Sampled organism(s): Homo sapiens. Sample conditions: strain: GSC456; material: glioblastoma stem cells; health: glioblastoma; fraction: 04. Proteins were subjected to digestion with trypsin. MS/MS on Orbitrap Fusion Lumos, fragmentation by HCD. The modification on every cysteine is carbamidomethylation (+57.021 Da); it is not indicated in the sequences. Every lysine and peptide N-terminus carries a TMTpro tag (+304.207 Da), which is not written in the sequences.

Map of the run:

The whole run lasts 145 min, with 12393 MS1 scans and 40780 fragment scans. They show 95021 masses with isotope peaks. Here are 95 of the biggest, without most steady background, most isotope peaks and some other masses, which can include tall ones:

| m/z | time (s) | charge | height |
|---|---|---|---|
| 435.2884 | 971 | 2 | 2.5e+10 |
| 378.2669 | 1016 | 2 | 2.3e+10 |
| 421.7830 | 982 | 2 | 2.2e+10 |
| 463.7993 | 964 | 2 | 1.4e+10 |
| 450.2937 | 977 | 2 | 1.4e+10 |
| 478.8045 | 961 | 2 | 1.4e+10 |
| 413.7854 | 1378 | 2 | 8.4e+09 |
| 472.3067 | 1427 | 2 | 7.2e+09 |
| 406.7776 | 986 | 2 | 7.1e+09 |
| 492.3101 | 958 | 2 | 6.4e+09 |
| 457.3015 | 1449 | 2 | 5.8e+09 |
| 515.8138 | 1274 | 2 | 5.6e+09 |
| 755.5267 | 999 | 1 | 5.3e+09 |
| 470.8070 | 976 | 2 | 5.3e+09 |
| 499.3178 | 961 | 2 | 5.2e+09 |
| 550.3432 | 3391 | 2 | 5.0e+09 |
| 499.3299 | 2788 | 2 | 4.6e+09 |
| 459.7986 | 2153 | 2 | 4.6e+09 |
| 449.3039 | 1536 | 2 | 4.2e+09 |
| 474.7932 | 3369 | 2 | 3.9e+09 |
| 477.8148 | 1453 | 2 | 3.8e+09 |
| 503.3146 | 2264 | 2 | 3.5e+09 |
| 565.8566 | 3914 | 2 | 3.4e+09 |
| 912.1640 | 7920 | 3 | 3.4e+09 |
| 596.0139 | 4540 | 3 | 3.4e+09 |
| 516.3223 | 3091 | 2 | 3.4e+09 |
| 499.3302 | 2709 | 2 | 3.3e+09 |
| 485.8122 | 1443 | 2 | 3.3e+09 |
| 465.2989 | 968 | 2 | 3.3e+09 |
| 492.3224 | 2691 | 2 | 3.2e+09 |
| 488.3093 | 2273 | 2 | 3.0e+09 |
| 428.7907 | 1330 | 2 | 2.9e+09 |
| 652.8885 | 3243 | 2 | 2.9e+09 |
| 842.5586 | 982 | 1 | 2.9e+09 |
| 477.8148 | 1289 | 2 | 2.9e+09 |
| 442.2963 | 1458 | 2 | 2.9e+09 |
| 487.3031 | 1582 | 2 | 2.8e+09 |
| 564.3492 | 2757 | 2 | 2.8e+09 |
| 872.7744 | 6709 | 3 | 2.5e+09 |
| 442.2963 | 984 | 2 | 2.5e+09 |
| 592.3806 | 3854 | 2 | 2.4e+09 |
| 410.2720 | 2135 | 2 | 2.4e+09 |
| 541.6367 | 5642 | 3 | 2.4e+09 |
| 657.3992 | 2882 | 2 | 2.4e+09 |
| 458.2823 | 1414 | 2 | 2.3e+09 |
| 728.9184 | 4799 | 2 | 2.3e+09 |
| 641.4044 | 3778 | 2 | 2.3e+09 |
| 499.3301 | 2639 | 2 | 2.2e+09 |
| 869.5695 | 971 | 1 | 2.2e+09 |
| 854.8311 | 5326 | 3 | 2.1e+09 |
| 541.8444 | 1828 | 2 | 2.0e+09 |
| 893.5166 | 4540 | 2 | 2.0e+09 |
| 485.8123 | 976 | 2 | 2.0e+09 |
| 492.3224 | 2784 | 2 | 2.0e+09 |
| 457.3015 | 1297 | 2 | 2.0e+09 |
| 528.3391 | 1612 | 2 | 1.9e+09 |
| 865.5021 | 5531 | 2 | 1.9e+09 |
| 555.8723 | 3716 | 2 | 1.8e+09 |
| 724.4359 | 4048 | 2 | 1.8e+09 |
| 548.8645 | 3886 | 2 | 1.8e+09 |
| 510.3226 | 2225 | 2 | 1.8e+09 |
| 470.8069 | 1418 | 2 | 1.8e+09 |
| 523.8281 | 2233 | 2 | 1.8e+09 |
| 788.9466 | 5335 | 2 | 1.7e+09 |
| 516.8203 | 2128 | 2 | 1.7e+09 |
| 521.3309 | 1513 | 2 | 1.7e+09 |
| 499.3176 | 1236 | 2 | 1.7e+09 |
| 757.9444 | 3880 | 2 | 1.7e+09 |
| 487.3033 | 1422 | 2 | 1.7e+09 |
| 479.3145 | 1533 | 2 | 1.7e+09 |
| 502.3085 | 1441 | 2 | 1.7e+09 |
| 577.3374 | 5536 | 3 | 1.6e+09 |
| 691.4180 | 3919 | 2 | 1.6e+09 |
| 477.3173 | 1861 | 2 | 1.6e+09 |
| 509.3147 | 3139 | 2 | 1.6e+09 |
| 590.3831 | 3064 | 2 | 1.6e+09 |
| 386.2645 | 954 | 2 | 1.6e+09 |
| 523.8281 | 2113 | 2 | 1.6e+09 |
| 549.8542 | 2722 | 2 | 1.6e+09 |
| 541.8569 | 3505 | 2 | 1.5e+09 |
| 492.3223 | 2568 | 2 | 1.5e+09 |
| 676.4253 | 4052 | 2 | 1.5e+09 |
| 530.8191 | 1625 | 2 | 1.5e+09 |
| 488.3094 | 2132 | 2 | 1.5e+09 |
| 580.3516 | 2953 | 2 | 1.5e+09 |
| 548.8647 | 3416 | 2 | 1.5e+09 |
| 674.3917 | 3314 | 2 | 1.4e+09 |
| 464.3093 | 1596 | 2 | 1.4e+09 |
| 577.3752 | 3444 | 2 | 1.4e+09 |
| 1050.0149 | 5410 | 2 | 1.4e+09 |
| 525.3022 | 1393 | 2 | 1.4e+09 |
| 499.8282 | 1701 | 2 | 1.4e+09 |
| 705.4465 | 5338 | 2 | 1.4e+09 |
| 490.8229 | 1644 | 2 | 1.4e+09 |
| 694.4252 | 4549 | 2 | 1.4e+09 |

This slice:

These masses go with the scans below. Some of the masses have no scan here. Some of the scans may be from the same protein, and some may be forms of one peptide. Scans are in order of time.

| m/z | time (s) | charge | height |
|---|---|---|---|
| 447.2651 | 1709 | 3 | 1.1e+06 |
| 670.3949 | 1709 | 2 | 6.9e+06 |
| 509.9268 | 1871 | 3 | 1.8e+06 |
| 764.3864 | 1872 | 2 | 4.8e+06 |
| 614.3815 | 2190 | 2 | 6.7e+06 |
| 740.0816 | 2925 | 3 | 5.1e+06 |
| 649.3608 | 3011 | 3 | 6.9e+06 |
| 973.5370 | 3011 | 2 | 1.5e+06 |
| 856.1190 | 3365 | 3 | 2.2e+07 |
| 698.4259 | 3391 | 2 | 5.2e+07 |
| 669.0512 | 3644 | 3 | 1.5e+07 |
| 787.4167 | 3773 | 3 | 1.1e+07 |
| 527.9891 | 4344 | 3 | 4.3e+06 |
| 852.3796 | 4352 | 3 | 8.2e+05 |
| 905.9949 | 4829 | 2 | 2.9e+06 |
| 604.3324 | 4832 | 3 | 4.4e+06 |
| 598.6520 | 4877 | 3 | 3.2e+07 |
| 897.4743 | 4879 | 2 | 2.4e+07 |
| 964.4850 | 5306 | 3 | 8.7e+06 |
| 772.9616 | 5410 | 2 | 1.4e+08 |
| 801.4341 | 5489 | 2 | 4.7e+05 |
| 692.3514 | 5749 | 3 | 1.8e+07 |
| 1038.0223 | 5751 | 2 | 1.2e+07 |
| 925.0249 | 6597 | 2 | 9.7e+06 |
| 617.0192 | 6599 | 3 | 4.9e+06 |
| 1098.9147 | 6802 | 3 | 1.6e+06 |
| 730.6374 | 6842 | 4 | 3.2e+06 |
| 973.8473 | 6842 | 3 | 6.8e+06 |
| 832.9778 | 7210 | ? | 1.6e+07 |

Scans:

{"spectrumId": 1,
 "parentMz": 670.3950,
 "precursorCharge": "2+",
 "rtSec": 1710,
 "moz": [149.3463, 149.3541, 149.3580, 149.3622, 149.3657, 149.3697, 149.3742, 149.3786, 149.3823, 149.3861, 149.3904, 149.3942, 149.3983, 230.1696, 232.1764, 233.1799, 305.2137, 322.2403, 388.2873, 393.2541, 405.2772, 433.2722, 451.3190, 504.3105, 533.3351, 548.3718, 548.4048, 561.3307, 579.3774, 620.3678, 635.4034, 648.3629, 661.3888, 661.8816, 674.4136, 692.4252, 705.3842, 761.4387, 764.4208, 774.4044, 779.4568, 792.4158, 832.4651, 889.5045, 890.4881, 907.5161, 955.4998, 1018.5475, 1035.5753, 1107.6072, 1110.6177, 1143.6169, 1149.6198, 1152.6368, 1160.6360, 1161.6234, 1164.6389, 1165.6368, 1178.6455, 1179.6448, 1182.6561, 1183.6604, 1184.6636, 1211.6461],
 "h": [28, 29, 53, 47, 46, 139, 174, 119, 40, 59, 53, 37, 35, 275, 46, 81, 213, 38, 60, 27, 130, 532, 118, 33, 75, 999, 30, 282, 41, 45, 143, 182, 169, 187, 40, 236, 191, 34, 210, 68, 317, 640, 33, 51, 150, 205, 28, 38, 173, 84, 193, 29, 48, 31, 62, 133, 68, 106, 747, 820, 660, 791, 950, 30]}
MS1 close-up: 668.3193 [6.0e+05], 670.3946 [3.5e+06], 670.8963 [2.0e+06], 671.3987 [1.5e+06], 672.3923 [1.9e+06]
Candidate peptides: {"QQSGSPK": "99%"}
Fragment matches: 451.3190 [y1]; 548.3718 [y2]; 635.4034 [y3]; 692.4252 [y4]; 779.4568 [y5]; 907.5161 [y6]; 433.2722 [b1]; 561.3307 [b2]; 648.3629 [b3]; 705.3842 [b4]; 792.4158 [b5]; 674.4136 [y4-18]; 889.5045 [y6-18]; 890.4881 [y6-17]; 774.4044 [b5-18]; 405.2772 [a1]; 533.3351 [a2]; 620.3678 [a3]; 764.4208 [a5]; 661.3888 [p-18^2]; 661.8816 [p-17^2]; 305.2137 [whole tag]

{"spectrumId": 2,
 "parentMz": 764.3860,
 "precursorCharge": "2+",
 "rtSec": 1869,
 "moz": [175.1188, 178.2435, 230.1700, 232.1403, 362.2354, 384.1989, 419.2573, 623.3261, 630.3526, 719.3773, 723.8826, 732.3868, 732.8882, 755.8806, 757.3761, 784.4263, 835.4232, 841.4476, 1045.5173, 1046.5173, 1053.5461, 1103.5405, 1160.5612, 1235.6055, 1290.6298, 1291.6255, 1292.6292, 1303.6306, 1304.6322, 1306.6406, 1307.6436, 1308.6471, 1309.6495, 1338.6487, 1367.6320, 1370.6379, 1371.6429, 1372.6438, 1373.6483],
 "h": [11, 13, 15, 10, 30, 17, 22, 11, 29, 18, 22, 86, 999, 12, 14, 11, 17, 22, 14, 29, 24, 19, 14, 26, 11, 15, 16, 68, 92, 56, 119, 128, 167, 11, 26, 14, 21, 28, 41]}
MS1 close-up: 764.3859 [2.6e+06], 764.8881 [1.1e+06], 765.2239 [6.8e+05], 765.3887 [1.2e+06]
Candidate peptides: {"GGPGGPGGPGGPM[+15.9949]GR": "90%"}
Fragment matches: 175.1188 [y1]; 232.1403 [y2]; 362.2354 [b1]; 419.2573 [b2]; 630.3526 [b5]; 784.4263 [b7]; 841.4476 [b8]; 623.3261 [y7-64]; 1045.5173 [y13-64]; 732.3868 [p-64^2]

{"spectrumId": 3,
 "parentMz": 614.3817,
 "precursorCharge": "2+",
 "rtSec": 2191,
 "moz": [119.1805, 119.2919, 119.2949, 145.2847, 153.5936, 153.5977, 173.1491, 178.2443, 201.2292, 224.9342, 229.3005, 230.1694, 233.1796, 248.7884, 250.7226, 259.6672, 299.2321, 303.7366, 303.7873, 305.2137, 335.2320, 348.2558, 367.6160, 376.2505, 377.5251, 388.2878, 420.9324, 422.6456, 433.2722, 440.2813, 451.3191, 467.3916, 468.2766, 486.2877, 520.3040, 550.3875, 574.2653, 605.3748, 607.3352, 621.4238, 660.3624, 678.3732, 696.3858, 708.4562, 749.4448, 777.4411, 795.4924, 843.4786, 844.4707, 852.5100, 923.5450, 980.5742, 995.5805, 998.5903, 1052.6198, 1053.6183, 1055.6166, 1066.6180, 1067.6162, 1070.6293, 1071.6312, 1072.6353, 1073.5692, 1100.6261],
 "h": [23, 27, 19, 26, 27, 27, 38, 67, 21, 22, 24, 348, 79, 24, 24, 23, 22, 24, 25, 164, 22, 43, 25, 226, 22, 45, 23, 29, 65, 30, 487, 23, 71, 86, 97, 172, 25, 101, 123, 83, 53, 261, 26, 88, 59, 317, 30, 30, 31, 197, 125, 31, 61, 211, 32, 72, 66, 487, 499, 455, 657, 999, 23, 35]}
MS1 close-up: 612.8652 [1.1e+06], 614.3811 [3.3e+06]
Candidate peptides: {"AGSSAVK": "99%"}
Fragment matches: 451.3191 [y1]; 550.3875 [y2]; 621.4238 [y3]; 708.4562 [y4]; 795.4924 [y5]; 852.5100 [y6]; 376.2505 [b1]; 433.2722 [b2]; 520.3040 [b3]; 607.3352 [b4]; 678.3732 [b5]; 777.4411 [b6]; 660.3624 [b5-18]; 348.2558 [a1]; 749.4448 [a6]; 605.3748 [p-18^2]; 305.2137 [whole tag]

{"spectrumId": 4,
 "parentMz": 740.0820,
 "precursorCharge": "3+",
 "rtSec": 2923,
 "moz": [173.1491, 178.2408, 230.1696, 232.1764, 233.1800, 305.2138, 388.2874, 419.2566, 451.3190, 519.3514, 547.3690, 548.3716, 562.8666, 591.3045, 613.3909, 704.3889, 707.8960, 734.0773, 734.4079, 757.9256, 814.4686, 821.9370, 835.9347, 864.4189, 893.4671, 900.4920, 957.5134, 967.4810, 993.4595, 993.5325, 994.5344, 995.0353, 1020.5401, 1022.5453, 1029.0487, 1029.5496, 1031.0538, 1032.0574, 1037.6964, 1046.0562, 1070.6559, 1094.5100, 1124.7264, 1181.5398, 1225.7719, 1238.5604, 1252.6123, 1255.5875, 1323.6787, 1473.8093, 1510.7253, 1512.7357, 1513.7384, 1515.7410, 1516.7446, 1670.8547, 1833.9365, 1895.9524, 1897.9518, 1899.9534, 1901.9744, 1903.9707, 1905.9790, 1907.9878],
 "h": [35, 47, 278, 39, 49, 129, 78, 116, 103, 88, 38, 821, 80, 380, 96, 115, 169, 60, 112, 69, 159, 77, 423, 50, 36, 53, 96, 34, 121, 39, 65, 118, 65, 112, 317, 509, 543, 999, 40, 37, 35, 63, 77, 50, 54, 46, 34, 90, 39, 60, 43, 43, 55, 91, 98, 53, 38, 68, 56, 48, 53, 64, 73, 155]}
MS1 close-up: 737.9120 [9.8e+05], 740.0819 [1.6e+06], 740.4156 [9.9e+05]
Candidate peptides: {"NGDICETSGKPK": "99%"}
Fragment matches: 451.3190 [y1]; 548.3716 [y2]; 1037.6964 [y4]; 519.3514 [y4^2]; 1124.7264 [y5]; 562.8666 [y5^2]; 1225.7719 [y6]; 613.3909 [y6^2]; 757.9256 [y8^2]; 814.4686 [y9^2]; 900.4920 [y11^2]; 419.2566 [b1]; 591.3045 [b3]; 704.3889 [b4]; 864.4189 [b5]; 993.4595 [b6]; 1094.5100 [b7]; 1181.5398 [b8]; 1238.5604 [b9]; 1670.8547 [b10]; 835.9347 [b10^2]; 734.0773 [p-18^3]; 734.4079 [p-17^3]; 305.2138 [whole tag]

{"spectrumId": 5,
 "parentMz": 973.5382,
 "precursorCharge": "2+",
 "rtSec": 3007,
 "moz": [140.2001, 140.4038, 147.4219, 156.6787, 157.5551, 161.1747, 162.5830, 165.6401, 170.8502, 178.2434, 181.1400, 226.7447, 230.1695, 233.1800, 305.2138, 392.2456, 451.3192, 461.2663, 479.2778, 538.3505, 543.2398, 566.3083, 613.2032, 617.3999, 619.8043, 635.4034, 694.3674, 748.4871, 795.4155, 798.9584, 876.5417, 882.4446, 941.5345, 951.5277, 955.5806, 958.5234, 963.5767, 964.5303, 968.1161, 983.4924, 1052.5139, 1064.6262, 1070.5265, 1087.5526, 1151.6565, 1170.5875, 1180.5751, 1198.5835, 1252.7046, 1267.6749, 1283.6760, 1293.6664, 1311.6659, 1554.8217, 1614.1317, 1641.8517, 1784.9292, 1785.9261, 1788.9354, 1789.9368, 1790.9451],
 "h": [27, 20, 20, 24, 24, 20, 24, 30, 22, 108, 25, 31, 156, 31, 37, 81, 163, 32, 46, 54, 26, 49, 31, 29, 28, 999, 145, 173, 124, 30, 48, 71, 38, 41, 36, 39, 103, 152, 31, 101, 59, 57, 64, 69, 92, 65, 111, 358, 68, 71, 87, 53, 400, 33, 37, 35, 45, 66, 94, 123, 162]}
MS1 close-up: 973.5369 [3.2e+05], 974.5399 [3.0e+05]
Candidate peptides: {"SSSQTSTSQLPSK": "99%"}
Fragment matches: 451.3192 [y1]; 538.3505 [y2]; 635.4034 [y3]; 748.4871 [y4]; 876.5417 [y5]; 963.5767 [y6]; 1064.6262 [y7]; 1151.6565 [y8]; 1252.7046 [y9]; 1554.8217 [y12]; 392.2456 [b1]; 479.2778 [b2]; 566.3083 [b3]; 694.3674 [b4]; 795.4155 [b5]; 882.4446 [b6]; 983.4924 [b7]; 1070.5265 [b8]; 1198.5835 [b9]; 1311.6659 [b10]; 461.2663 [b2-18]; 1052.5139 [b8-18]; 1180.5751 [b9-18]; 1293.6664 [b10-18]; 1170.5875 [a9]; 1283.6760 [a10]; 964.5303 [p-18^2]; 305.2138 [whole tag]

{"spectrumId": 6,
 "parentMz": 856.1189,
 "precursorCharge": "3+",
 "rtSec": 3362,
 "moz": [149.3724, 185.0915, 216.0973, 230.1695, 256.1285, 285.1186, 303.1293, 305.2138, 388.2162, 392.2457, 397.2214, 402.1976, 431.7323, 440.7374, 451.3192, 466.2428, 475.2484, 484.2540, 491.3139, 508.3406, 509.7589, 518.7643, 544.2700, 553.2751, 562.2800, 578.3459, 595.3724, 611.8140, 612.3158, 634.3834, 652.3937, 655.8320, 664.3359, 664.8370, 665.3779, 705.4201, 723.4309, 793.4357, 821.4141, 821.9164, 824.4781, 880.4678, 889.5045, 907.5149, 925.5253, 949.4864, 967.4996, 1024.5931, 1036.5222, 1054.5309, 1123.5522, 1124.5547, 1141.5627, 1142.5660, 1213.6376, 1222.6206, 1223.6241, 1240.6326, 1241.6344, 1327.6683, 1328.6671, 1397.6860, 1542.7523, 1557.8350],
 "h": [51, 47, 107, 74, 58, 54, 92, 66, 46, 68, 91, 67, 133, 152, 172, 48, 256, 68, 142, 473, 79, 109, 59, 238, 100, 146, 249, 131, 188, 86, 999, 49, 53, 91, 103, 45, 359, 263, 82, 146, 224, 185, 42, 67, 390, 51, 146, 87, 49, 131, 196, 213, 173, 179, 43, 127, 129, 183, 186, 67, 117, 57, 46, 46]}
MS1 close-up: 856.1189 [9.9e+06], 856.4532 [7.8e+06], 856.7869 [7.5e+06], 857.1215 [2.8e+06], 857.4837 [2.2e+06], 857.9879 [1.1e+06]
Candidate peptides: {"SVSSQSSSSVSSQVTTAGSGK": "99%"}
Fragment matches: 451.3192 [y1]; 508.3406 [y2]; 595.3724 [y3]; 652.3937 [y4]; 723.4309 [y5]; 824.4781 [y6]; 925.5253 [y7]; 1024.5931 [y8]; 392.2457 [b1]; 491.3139 [b2]; 578.3459 [b3]; 665.3779 [b4]; 793.4357 [b5]; 880.4678 [b6]; 967.4996 [b7]; 1054.5309 [b8]; 1141.5627 [b9]; 1240.6326 [b10]; 1327.6683 [b11]; 1542.7523 [b13]; 634.3834 [y4-18]; 705.4201 [y5-18]; 907.5149 [y7-18]; 949.4864 [b7-18]; 1036.5222 [b8-18]; 1123.5522 [b9-18]; 1222.6206 [b10-18]; 216.0973 [internal SQ]; 285.1186 [internal SSQ-18]; 303.1293 [internal SSQ]; 402.1976 [internal VSSQ]; 305.2138 [whole tag]; 1124.5547 [b9-18 M+1]; 1142.5660 [b9 M+1]; 1223.6241 [b10-18 M+1]; 1241.6344 [b10 M+1]

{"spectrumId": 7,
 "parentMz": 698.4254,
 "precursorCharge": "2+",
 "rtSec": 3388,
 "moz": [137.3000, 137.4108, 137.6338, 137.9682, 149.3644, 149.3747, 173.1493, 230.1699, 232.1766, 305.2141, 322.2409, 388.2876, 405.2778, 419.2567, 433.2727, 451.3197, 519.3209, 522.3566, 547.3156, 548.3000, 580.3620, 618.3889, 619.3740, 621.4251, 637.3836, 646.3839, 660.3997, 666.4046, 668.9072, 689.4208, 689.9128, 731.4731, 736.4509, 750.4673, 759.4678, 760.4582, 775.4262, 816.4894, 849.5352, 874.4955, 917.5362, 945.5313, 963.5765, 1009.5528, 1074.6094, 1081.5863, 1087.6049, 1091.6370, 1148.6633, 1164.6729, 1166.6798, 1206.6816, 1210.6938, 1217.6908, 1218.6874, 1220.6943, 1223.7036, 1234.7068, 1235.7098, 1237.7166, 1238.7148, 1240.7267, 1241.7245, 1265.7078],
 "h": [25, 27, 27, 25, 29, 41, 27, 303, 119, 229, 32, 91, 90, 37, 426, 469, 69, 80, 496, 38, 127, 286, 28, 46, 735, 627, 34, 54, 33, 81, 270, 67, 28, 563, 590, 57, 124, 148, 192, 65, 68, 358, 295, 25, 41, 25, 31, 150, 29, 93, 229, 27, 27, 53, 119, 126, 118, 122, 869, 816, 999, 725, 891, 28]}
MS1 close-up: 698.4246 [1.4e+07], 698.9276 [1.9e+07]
Candidate peptides: {"NQLDVAK": "99%"}
Fragment matches: 451.3197 [y1]; 522.3566 [y2]; 621.4251 [y3]; 736.4509 [y4]; 849.5352 [y5]; 419.2567 [b1]; 547.3156 [b2]; 660.3997 [b3]; 775.4262 [b4]; 874.4955 [b5]; 945.5313 [b6]; 519.3209 [a2]; 917.5362 [a6]; 689.4208 [p-18^2]; 689.9128 [p-17^2]; 305.2141 [whole tag]

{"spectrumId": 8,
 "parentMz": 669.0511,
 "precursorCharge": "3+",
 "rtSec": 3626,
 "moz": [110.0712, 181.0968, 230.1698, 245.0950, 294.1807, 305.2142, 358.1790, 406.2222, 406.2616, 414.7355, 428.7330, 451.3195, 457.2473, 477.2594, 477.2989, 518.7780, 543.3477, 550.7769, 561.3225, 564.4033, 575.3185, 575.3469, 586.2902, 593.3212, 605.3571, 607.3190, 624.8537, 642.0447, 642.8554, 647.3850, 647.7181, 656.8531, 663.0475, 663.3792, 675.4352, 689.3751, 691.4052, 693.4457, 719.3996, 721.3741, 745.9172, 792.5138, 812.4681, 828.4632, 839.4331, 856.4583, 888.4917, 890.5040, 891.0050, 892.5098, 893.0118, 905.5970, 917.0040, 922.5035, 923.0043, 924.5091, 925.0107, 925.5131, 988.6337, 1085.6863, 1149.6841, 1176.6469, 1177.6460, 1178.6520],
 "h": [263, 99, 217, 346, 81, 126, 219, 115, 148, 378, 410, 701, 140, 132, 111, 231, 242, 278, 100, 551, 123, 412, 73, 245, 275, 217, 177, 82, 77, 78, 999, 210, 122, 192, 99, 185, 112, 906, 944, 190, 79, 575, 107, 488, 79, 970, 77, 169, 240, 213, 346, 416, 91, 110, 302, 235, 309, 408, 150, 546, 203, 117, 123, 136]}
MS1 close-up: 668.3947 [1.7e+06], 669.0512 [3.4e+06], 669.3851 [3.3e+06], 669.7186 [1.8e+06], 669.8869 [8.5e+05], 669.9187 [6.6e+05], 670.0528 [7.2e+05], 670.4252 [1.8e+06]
Candidate peptides: {"TAQNHPM[+15.9949]LVELK": "99%"}
Fragment matches: 451.3195 [y1]; 564.4033 [y2]; 693.4457 [y3]; 792.5138 [y4]; 905.5970 [y5]; 1149.6841 [y7]; 575.3469 [y7^2]; 406.2616 [b1]; 477.2989 [b2]; 605.3571 [b3]; 719.3996 [b4]; 856.4583 [b5]; 428.7330 [b5^2]; 477.2594 [b6^2]; 550.7769 [b7^2]; 607.3190 [b8^2]; 656.8531 [b9^2]; 721.3741 [b10^2]; 675.4352 [y3-18]; 988.6337 [y6-64]; 1085.6863 [y7-64]; 543.3477 [y7-64^2]; 839.4331 [b5-17]; 691.4052 [a4]; 828.4632 [a5]; 647.7181 [p-64^3]; 663.0475 [p-18^3]; 663.3792 [p-17^3]; 245.0950 [internal PM[+15.9949]]; 358.1790 [internal PM[+15.9949]L]; 457.2473 [internal PM[+15.9949]LV]; 586.2902 [internal PM[+15.9949]LVE]; 110.0712 [Imm-H]; 305.2142 [whole tag]

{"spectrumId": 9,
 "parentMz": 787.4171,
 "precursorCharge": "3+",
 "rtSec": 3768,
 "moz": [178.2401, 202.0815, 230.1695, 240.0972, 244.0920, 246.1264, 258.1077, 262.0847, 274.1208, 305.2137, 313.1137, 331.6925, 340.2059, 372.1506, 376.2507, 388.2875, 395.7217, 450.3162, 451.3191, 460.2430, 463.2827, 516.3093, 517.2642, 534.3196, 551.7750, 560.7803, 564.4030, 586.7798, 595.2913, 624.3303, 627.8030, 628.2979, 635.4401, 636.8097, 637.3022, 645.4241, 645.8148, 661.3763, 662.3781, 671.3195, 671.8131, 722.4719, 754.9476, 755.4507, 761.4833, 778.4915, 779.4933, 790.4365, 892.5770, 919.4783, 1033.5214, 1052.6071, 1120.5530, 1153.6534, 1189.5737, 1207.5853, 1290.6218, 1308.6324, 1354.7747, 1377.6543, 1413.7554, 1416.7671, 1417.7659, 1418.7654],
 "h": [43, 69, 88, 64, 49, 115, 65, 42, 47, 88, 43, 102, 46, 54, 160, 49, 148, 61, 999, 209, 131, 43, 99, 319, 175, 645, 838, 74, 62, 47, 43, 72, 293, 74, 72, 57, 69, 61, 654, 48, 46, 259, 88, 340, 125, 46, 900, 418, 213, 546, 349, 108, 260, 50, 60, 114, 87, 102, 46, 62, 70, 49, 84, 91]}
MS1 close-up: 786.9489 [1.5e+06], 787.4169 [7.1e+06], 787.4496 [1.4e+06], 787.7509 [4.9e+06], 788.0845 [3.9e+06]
Candidate peptides: {"ASAQQENSSTCIGSAIK": "99%"}
Fragment matches: 451.3191 [y1]; 564.4030 [y2]; 635.4401 [y3]; 722.4719 [y4]; 779.4933 [y5]; 892.5770 [y6]; 1052.6071 [y7]; 1153.6534 [y8]; 376.2507 [b1]; 463.2827 [b2]; 534.3196 [b3]; 662.3781 [b4]; 790.4365 [b5]; 919.4783 [b6]; 1033.5214 [b7]; 1120.5530 [b8]; 1207.5853 [b9]; 1308.6324 [b10]; 761.4833 [y5-18]; 516.3093 [b3-18]; 1189.5737 [b9-18]; 1290.6218 [b10-18]; 202.0815 [internal NS]; 240.0972 [internal QE-18]; 244.0920 [internal EN]; 246.1264 [internal CI-28]; 258.1077 [internal QE]; 262.0847 [internal TC]; 274.1208 [internal CI]; 372.1506 [internal QEN]; 305.2137 [whole tag]

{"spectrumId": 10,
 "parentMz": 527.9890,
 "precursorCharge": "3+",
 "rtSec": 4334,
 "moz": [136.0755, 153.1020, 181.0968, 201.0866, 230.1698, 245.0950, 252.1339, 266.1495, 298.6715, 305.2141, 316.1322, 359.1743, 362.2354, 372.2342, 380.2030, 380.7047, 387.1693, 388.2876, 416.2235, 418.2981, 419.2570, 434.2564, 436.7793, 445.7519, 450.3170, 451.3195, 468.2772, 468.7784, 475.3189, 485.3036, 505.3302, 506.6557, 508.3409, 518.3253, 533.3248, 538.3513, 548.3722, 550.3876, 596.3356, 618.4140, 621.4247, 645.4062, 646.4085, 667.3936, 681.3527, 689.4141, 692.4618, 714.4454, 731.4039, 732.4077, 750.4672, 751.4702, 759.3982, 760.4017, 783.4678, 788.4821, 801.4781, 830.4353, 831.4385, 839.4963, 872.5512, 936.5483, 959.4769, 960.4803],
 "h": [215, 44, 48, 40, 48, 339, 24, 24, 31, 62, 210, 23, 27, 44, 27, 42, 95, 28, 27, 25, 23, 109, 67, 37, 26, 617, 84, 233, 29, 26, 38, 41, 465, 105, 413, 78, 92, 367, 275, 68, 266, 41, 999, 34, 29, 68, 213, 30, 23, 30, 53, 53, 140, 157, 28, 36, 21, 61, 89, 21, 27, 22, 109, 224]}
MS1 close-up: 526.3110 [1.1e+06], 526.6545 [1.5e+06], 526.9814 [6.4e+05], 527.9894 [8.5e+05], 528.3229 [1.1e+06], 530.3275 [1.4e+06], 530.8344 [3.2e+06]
Candidate peptides: {"EVIPM[+15.9949]AAVK": "99%"}
Fragment matches: 451.3195 [y1]; 550.3876 [y2]; 621.4247 [y3]; 692.4618 [y4]; 839.4963 [y5]; 936.5483 [y6]; 468.7784 [y6^2]; 434.2564 [b1]; 533.3248 [b2]; 646.4085 [b3]; 872.5512 [y6-64]; 436.7793 [y6-64^2]; 505.3302 [a2]; 618.4140 [a3]; 506.6557 [p-64^3]; 245.0950 [internal PM[+15.9949]]; 316.1322 [internal PM[+15.9949]A]; 387.1693 [internal PM[+15.9949]AA]; 305.2141 [whole tag]

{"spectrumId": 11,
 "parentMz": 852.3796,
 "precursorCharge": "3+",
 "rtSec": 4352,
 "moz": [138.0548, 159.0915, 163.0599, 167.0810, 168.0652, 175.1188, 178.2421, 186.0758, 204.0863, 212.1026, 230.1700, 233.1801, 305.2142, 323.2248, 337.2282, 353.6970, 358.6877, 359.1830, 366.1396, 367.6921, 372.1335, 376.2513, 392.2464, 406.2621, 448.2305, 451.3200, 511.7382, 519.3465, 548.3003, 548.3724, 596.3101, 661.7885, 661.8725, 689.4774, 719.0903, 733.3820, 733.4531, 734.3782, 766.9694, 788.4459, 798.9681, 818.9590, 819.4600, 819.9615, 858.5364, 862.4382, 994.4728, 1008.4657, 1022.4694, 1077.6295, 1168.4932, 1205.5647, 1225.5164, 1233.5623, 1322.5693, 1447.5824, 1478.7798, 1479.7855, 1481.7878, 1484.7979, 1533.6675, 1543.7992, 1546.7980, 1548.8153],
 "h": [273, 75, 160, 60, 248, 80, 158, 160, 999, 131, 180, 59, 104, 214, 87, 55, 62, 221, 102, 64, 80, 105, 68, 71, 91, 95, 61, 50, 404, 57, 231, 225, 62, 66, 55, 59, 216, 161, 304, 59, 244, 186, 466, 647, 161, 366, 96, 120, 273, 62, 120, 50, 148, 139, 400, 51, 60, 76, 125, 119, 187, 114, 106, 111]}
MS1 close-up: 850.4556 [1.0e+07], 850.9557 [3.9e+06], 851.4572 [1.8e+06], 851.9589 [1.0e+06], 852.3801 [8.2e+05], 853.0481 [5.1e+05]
Candidate peptides: {"AGDWQCPNPGCGNQNFAW[+15.9949]R": "75%"}
Fragment matches: 175.1188 [y1]; 448.2305 [y3]; 1008.4657 [y8]; 1168.4932 [y9]; 1225.5164 [y10]; 1322.5693 [y11]; 661.7885 [y11^2]; 1533.6675 [y13]; 376.2513 [b1]; 548.3003 [b3]; 734.3782 [b4]; 862.4382 [b5]; 1022.4694 [b6]; 1233.5623 [b8]; 359.1830 [y2-18]; 994.4728 [a6]; 1205.5647 [a8]; 372.1335 [internal CPN]; 159.0915 [Imm-W]; 305.2142 [whole tag]

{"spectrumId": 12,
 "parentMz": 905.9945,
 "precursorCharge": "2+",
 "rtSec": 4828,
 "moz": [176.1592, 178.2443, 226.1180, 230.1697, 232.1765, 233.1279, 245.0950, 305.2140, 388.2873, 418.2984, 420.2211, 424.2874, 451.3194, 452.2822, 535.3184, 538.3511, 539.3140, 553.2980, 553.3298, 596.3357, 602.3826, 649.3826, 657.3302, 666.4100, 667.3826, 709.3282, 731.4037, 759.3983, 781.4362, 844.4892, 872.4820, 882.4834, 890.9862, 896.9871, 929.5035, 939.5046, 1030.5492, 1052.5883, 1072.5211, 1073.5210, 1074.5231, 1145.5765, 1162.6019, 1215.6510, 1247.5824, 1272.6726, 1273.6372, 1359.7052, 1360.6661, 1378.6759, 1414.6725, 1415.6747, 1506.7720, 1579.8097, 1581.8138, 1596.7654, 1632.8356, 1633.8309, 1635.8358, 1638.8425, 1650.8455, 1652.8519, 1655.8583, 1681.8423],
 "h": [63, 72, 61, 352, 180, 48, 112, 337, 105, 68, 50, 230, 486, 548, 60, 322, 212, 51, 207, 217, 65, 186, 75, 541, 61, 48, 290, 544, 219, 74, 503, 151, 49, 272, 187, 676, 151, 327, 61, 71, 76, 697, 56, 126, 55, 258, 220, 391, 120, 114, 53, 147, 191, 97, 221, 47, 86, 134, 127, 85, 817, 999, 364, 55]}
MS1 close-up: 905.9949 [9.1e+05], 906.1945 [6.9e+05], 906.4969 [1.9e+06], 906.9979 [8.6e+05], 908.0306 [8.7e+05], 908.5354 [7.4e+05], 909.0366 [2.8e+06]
Candidate peptides: {"FSGYLGTDQSK": "99%"}
Fragment matches: 451.3194 [y1]; 538.3511 [y2]; 666.4100 [y3]; 781.4362 [y4]; 882.4834 [y5]; 939.5046 [y6]; 1052.5883 [y7]; 1215.6510 [y8]; 1272.6726 [y9]; 1359.7052 [y10]; 452.2822 [b1]; 539.3140 [b2]; 596.3357 [b3]; 759.3983 [b4]; 872.4820 [b5]; 929.5035 [b6]; 1030.5492 [b7]; 1145.5765 [b8]; 1273.6372 [b9]; 1360.6661 [b10]; 649.3826 [y3-17]; 424.2874 [a1]; 731.4037 [a4]; 844.4892 [a5]; 896.9871 [p-18^2]; 305.2140 [whole tag]

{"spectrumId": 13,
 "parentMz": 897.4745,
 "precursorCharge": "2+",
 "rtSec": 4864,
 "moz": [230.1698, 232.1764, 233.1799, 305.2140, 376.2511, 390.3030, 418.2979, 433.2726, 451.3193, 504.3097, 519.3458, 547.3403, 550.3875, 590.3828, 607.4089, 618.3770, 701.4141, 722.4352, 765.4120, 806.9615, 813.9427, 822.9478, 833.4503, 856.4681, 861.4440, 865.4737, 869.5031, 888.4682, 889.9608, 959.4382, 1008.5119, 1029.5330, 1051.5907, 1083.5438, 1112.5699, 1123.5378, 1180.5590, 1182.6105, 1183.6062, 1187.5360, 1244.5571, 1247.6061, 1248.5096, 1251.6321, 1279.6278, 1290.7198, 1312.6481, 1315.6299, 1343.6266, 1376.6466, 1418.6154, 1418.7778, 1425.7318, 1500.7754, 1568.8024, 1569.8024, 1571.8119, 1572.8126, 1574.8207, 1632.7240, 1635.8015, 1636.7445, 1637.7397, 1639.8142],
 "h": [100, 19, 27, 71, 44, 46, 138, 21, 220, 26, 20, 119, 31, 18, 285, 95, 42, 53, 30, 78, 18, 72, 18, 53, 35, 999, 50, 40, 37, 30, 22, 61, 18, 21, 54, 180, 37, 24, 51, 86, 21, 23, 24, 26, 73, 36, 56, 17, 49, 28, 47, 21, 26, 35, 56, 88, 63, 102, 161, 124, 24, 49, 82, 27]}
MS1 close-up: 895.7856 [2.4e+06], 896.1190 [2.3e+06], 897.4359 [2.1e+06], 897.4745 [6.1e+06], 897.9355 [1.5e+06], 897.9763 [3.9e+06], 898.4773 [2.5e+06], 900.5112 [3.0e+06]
Candidate peptides: {"LEAM[+15.9949]CFDGVK": "99%"}
Fragment matches: 451.3193 [y1]; 550.3875 [y2]; 607.4089 [y3]; 722.4352 [y4]; 869.5031 [y5]; 1029.5330 [y6]; 1247.6061 [y8]; 1376.6466 [y9]; 418.2979 [b1]; 547.3403 [b2]; 618.3770 [b3]; 765.4120 [b4]; 1187.5360 [b7]; 1244.5571 [b8]; 1343.6266 [b9]; 1112.5699 [y7-64]; 1183.6062 [y8-64]; 1312.6481 [y9-64]; 701.4141 [b4-64]; 861.4440 [b5-64]; 1008.5119 [b6-64]; 1123.5378 [b7-64]; 1180.5590 [b8-64]; 1279.6278 [b9-64]; 390.3030 [a1]; 519.3458 [a2]; 590.3828 [a3]; 1315.6299 [a9]; 865.4737 [p-64^2]; 888.4682 [p-18^2]; 305.2140 [whole tag]

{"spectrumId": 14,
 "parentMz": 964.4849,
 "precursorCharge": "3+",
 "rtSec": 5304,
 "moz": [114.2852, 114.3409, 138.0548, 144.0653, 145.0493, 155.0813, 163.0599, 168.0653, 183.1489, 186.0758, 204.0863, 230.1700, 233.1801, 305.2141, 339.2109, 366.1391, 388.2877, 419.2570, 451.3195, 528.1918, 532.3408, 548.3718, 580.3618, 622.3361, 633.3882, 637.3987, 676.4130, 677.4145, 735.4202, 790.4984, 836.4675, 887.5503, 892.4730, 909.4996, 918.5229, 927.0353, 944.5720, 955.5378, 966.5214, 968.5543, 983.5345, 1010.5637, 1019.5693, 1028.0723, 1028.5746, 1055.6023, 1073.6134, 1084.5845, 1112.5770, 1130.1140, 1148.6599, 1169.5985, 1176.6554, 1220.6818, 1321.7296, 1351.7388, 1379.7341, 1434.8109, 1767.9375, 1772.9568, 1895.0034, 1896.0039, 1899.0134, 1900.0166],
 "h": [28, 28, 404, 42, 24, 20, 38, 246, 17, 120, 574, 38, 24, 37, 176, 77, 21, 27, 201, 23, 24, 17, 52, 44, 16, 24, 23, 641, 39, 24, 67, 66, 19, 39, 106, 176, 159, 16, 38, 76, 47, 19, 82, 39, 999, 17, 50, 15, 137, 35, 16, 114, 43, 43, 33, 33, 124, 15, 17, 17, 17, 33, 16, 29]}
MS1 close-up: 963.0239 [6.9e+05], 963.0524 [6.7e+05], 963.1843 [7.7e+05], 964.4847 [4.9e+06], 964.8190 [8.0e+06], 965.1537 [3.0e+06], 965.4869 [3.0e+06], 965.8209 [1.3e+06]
Candidate peptides: {"N[+1038.3751]LTFEGPLPEK": "90%"}
Fragment matches: 451.3195 [y1]; 580.3618 [y2]; 677.4145 [y3]; 339.2109 [y3^2]; 790.4984 [y4]; 887.5503 [y5]; 944.5720 [y6]; 1073.6134 [y7]; 1220.6818 [y8]; 1321.7296 [y9]; 1434.8109 [y10]; 419.2570 [b1]; 532.3408 [b2]; 633.3882 [b3]; 909.4996 [b5]; 966.5214 [b6]; 1176.6554 [b8]; 1055.6023 [y7-18]; 892.4730 [b5-17]; 1148.6599 [a8]; 138.0548 [ox HexNAc fragment]; 144.0653 [ox HexNAc fragment]; 168.0653 [ox HexNAc-2H2O]; 186.0758 [ox HexNAc-H2O]; 204.0863 [ox HexNAc]; 366.1391 [ox HexHexNAc]; 528.1918 [ox Hex2HexNAc]; 927.0353 [Y0^2]; 1028.5746 [Y1^2]; 1130.1140 [Y2^2]; 155.0813 [internal GP]; 305.2141 [whole tag]

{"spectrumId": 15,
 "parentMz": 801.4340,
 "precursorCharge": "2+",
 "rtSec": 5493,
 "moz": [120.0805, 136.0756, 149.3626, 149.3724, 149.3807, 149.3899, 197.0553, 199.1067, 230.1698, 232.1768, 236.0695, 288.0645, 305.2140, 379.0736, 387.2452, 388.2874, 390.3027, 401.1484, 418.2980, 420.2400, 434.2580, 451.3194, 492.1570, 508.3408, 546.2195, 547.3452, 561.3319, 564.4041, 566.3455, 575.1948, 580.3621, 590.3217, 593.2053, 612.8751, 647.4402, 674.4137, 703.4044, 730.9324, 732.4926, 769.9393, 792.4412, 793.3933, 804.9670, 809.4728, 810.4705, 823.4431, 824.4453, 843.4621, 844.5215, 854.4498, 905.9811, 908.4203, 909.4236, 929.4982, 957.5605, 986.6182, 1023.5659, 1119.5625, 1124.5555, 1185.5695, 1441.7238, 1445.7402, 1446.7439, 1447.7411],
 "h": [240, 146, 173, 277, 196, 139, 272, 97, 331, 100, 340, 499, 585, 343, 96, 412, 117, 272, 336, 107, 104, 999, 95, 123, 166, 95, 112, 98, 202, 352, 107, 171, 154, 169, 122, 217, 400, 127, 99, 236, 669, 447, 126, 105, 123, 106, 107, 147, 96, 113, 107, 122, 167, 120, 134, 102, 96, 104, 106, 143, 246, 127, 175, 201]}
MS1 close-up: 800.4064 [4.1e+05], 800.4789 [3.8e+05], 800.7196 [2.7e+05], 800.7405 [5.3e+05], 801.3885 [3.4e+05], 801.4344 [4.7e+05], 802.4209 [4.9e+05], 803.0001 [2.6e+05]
Candidate peptides: not identified

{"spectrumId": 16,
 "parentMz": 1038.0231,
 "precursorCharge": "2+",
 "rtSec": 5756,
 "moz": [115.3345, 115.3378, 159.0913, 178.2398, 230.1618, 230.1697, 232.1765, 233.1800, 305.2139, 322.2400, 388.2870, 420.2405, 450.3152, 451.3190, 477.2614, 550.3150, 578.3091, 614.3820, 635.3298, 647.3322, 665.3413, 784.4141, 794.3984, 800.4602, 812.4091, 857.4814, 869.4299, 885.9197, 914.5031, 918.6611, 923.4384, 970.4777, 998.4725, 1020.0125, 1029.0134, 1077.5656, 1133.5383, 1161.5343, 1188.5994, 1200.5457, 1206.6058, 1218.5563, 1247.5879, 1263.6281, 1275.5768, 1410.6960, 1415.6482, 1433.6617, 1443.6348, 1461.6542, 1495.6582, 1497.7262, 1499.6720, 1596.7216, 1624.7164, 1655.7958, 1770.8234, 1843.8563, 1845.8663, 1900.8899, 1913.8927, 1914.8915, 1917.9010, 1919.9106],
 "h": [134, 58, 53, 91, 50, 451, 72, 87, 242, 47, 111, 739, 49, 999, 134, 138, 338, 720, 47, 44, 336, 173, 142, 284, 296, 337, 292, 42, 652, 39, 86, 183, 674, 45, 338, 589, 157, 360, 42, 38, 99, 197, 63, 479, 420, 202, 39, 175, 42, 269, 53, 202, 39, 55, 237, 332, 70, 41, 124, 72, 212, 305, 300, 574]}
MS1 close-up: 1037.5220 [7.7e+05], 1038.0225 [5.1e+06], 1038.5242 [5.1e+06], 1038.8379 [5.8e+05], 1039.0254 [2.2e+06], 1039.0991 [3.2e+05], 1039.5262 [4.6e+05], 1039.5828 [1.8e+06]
Candidate peptides: {"DGTSFGEYGGWYK": "99%"}
Fragment matches: 451.3190 [y1]; 614.3820 [y2]; 800.4602 [y3]; 857.4814 [y4]; 914.5031 [y5]; 1077.5656 [y6]; 1206.6058 [y7]; 1263.6281 [y8]; 1410.6960 [y9]; 1497.7262 [y10]; 1655.7958 [y12]; 420.2405 [b1]; 477.2614 [b2]; 578.3091 [b3]; 665.3413 [b4]; 812.4091 [b5]; 869.4299 [b6]; 998.4725 [b7]; 1161.5343 [b8]; 1218.5563 [b9]; 1275.5768 [b10]; 1461.6542 [b11]; 1624.7164 [b12]; 1188.5994 [y7-18]; 647.3322 [b4-18]; 794.3984 [b5-18]; 1200.5457 [b9-18]; 1443.6348 [b11-18]; 550.3150 [a3]; 784.4141 [a5]; 970.4777 [a7]; 1133.5383 [a8]; 1247.5879 [a10]; 1433.6617 [a11]; 1596.7216 [a12]; 1029.0134 [p-18^2]; 159.0913 [Imm-W]; 305.2139 [whole tag]

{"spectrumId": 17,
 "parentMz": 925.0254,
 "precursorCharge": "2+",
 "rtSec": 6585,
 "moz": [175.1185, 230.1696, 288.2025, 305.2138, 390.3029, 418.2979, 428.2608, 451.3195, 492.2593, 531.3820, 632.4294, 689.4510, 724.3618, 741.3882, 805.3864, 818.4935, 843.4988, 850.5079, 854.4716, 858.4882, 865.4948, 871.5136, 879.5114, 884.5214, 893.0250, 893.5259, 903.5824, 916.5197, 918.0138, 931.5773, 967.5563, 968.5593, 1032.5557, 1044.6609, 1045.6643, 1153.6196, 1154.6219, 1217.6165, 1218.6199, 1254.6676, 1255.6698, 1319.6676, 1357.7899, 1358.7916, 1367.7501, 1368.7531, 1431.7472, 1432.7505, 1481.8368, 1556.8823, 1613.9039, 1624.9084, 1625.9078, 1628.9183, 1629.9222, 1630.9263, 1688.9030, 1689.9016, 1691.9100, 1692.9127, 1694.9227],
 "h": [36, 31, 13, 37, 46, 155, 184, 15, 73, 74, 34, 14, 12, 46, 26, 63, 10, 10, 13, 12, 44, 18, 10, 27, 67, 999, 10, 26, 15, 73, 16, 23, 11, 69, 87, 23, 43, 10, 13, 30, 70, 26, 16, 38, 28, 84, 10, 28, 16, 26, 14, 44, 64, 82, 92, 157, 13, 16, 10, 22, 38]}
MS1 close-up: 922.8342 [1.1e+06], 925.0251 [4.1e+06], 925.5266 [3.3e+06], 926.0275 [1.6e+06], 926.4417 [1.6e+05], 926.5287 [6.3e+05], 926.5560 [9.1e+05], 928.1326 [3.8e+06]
Candidate peptides: {"LLTGELLPTDGM[+15.9949]IR": "99%"}
Fragment matches: 175.1185 [y1]; 288.2025 [y2]; 492.2593 [y4]; 805.3864 [y7]; 1217.6165 [y11]; 1431.7472 [y13]; 418.2979 [b1]; 531.3820 [b2]; 632.4294 [b3]; 689.4510 [b4]; 818.4935 [b5]; 931.5773 [b6]; 1044.6609 [b7]; 1357.7899 [b10]; 428.2608 [y4-64]; 741.3882 [y7-64]; 854.4716 [y8-64]; 967.5563 [y9-64]; 1153.6196 [y11-64]; 1254.6676 [y12-64]; 1367.7501 [y13-64]; 390.3029 [a1]; 903.5824 [a6]; 893.0250 [p-64^2]; 305.2138 [whole tag]; 1045.6643 [b7 M+1]; 1218.6199 [y11 M+1]

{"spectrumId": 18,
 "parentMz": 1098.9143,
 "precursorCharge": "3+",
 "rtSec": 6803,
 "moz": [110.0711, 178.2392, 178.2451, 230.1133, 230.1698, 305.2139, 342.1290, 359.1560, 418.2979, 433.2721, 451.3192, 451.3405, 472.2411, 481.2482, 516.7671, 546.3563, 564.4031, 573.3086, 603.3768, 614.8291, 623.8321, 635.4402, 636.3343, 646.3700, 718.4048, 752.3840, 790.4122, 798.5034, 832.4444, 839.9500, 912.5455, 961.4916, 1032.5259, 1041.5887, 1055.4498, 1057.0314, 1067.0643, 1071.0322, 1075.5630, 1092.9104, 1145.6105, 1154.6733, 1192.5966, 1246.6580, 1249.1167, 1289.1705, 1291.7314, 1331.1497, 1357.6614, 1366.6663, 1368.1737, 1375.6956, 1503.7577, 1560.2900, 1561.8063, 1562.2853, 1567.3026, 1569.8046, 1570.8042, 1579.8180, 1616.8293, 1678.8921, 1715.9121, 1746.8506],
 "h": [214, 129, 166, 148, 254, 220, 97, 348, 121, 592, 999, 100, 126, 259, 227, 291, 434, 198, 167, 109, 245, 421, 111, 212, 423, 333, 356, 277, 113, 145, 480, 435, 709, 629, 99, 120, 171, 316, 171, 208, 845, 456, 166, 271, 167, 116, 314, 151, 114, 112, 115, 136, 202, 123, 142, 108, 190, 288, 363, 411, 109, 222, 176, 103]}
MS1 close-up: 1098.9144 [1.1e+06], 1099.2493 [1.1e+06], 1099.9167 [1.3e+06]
Candidate peptides: {"QLGDNEAITQEIVGCAHLENYALK": "99%"}
Fragment matches: 451.3192 [y1]; 564.4031 [y2]; 635.4402 [y3]; 798.5034 [y4]; 912.5455 [y5]; 1041.5887 [y6]; 1154.6733 [y7]; 1291.7314 [y8]; 646.3700 [y8^2]; 1579.8180 [y11]; 790.4122 [y11^2]; 1678.8921 [y12]; 839.9500 [y12^2]; 1075.5630 [y16^2]; 1289.1705 [y20^2]; 433.2721 [b1]; 546.3563 [b2]; 603.3768 [b3]; 718.4048 [b4]; 832.4444 [b5]; 961.4916 [b6]; 1032.5259 [b7]; 1145.6105 [b8]; 1246.6580 [b9]; 1503.7577 [b11]; 1616.8293 [b12]; 1715.9121 [b13]; 1071.0322 [b17^2]; 1249.1167 [b20^2]; 1561.8063 [y11-18]; 1366.6663 [y22-17^2]; 1357.6614 [b22-17^2]; 1092.9104 [p-18^3]; 230.1133 [internal TQ]; 359.1560 [internal TQE]; 472.2411 [internal ITQE]; 110.0711 [Imm-H]; 305.2139 [whole tag]

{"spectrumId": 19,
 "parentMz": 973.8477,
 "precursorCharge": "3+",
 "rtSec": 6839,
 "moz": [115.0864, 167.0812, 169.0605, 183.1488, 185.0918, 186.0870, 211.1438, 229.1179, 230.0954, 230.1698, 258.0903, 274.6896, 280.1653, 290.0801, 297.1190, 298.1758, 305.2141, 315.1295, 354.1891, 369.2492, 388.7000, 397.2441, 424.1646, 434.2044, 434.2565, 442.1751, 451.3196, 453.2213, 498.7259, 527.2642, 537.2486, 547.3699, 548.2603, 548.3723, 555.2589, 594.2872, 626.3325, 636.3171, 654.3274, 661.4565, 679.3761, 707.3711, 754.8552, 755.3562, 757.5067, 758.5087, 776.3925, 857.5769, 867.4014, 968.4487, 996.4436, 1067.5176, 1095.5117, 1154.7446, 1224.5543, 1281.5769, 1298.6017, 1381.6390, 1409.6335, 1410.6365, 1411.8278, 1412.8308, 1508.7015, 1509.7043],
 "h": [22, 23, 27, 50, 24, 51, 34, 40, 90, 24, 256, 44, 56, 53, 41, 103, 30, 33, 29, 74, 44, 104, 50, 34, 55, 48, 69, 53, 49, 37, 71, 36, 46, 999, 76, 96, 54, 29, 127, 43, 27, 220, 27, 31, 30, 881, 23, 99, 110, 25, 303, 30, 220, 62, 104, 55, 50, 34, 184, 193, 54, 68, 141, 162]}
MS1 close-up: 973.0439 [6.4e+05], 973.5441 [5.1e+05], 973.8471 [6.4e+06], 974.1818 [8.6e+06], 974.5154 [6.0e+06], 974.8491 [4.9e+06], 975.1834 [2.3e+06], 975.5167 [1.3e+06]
Candidate peptides: {"ECICEVEGQVPCPSLVPLPK": "99%"}
Fragment matches: 451.3196 [y1]; 548.3723 [y2]; 274.6896 [y2^2]; 661.4565 [y3]; 758.5087 [y4]; 857.5769 [y5]; 1154.7446 [y8]; 1411.8278 [y10]; 434.2565 [b1]; 594.2872 [b2]; 707.3711 [b3]; 867.4014 [b4]; 996.4436 [b5]; 1095.5117 [b6]; 1224.5543 [b7]; 1281.5769 [b8]; 1409.6335 [b9]; 1508.7015 [b10]; 679.3761 [a3]; 968.4487 [a5]; 1067.5176 [a6]; 1381.6390 [a9]; 167.0812 [internal PS-18]; 183.1488 [internal PL-28]; 185.0918 [internal PS]; 186.0870 [internal GQ]; 211.1438 [internal PL]; 229.1179 [internal EV]; 230.0954 [internal PC-28]; 258.0903 [internal PC]; 280.1653 [internal PSL-18]; 290.0801 [internal CE]; 297.1190 [internal EGQ-18]; 298.1758 [internal PSL]; 315.1295 [internal EGQ]; 397.2441 [internal PSLV]; 442.1751 [internal PCPS]; 555.2589 [internal PCPSL]; 654.3274 [internal PCPSLV]; 305.2141 [whole tag]; 1410.6365 [b9 M+1]; 1412.8308 [y10 M+1]; 1509.7043 [b10 M+1]

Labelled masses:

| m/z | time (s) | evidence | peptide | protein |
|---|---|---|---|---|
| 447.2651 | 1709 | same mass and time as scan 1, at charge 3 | QQSGSPK | CDKN2AIP |
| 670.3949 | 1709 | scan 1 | QQSGSPK | CDKN2AIP |
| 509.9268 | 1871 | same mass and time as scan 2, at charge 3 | GGPGGPGGPGGPM[+15.9949]GR | EWSR1 |
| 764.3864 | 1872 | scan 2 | GGPGGPGGPGGPM[+15.9949]GR | EWSR1 |
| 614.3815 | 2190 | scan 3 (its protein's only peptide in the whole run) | AGSSAVK | STK33 (rests on one peptide) |
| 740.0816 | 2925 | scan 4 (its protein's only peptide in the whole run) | NGDICETSGKPK | SMN1 (rests on one peptide) |
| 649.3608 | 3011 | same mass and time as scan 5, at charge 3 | SSSQTSTSQLPSK | CDKN2AIP |
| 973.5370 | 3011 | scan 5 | SSSQTSTSQLPSK | CDKN2AIP |
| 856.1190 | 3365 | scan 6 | SVSSQSSSSVSSQVTTAGSGK | CDKN2AIP |
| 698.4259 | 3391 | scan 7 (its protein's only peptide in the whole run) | NQLDVAK | ABCA2 (rests on one peptide) |
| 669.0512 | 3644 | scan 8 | TAQNHPM[+15.9949]LVELK | LSM4 |
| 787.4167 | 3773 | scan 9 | ASAQQENSSTCIGSAIK | CDKN2AIP |
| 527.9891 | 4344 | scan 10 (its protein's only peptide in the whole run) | EVIPM[+15.9949]AAVK | BCL2L1 (rests on one peptide) |
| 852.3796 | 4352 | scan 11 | AGDWQCPNPGCGNQNFAW[+15.9949]R (uncertain) | EWSR1, if the peptide is right |
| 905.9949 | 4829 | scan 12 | FSGYLGTDQSK | ESD |
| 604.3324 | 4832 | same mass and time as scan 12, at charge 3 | FSGYLGTDQSK | ESD |
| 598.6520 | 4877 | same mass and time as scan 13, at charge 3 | LEAM[+15.9949]CFDGVK | EIF1AX |
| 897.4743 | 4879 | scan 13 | LEAM[+15.9949]CFDGVK | EIF1AX |
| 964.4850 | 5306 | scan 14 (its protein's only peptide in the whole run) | N[+1038.3751]LTFEGPLPEK | SIAE (rests on one peptide) |
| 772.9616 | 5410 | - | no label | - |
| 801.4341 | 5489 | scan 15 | no label | - |
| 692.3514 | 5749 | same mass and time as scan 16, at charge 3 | DGTSFGEYGGWYK | KLC1 |
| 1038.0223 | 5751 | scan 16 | DGTSFGEYGGWYK | KLC1 |
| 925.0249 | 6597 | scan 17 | LLTGELLPTDGM[+15.9949]IR | ABCF2 |
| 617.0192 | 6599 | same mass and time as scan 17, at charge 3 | LLTGELLPTDGM[+15.9949]IR | ABCF2 |
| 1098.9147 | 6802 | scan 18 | QLGDNEAITQEIVGCAHLENYALK | VTA1 |
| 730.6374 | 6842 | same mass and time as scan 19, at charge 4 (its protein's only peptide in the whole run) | ECICEVEGQVPCPSLVPLPK | MRPS25 (rests on one peptide) |
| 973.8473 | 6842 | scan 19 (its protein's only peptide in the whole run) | ECICEVEGQVPCPSLVPLPK | MRPS25 (rests on one peptide) |
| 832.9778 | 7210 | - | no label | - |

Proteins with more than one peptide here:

- Scans 1, 5, 6 and 9: 4 peptides of CDKN2A-interacting protein (CDKN2AIP, Q9NXV6). These scans cover residues 168-184, 209-229, 264-270 and 400-412 of its 580 residues.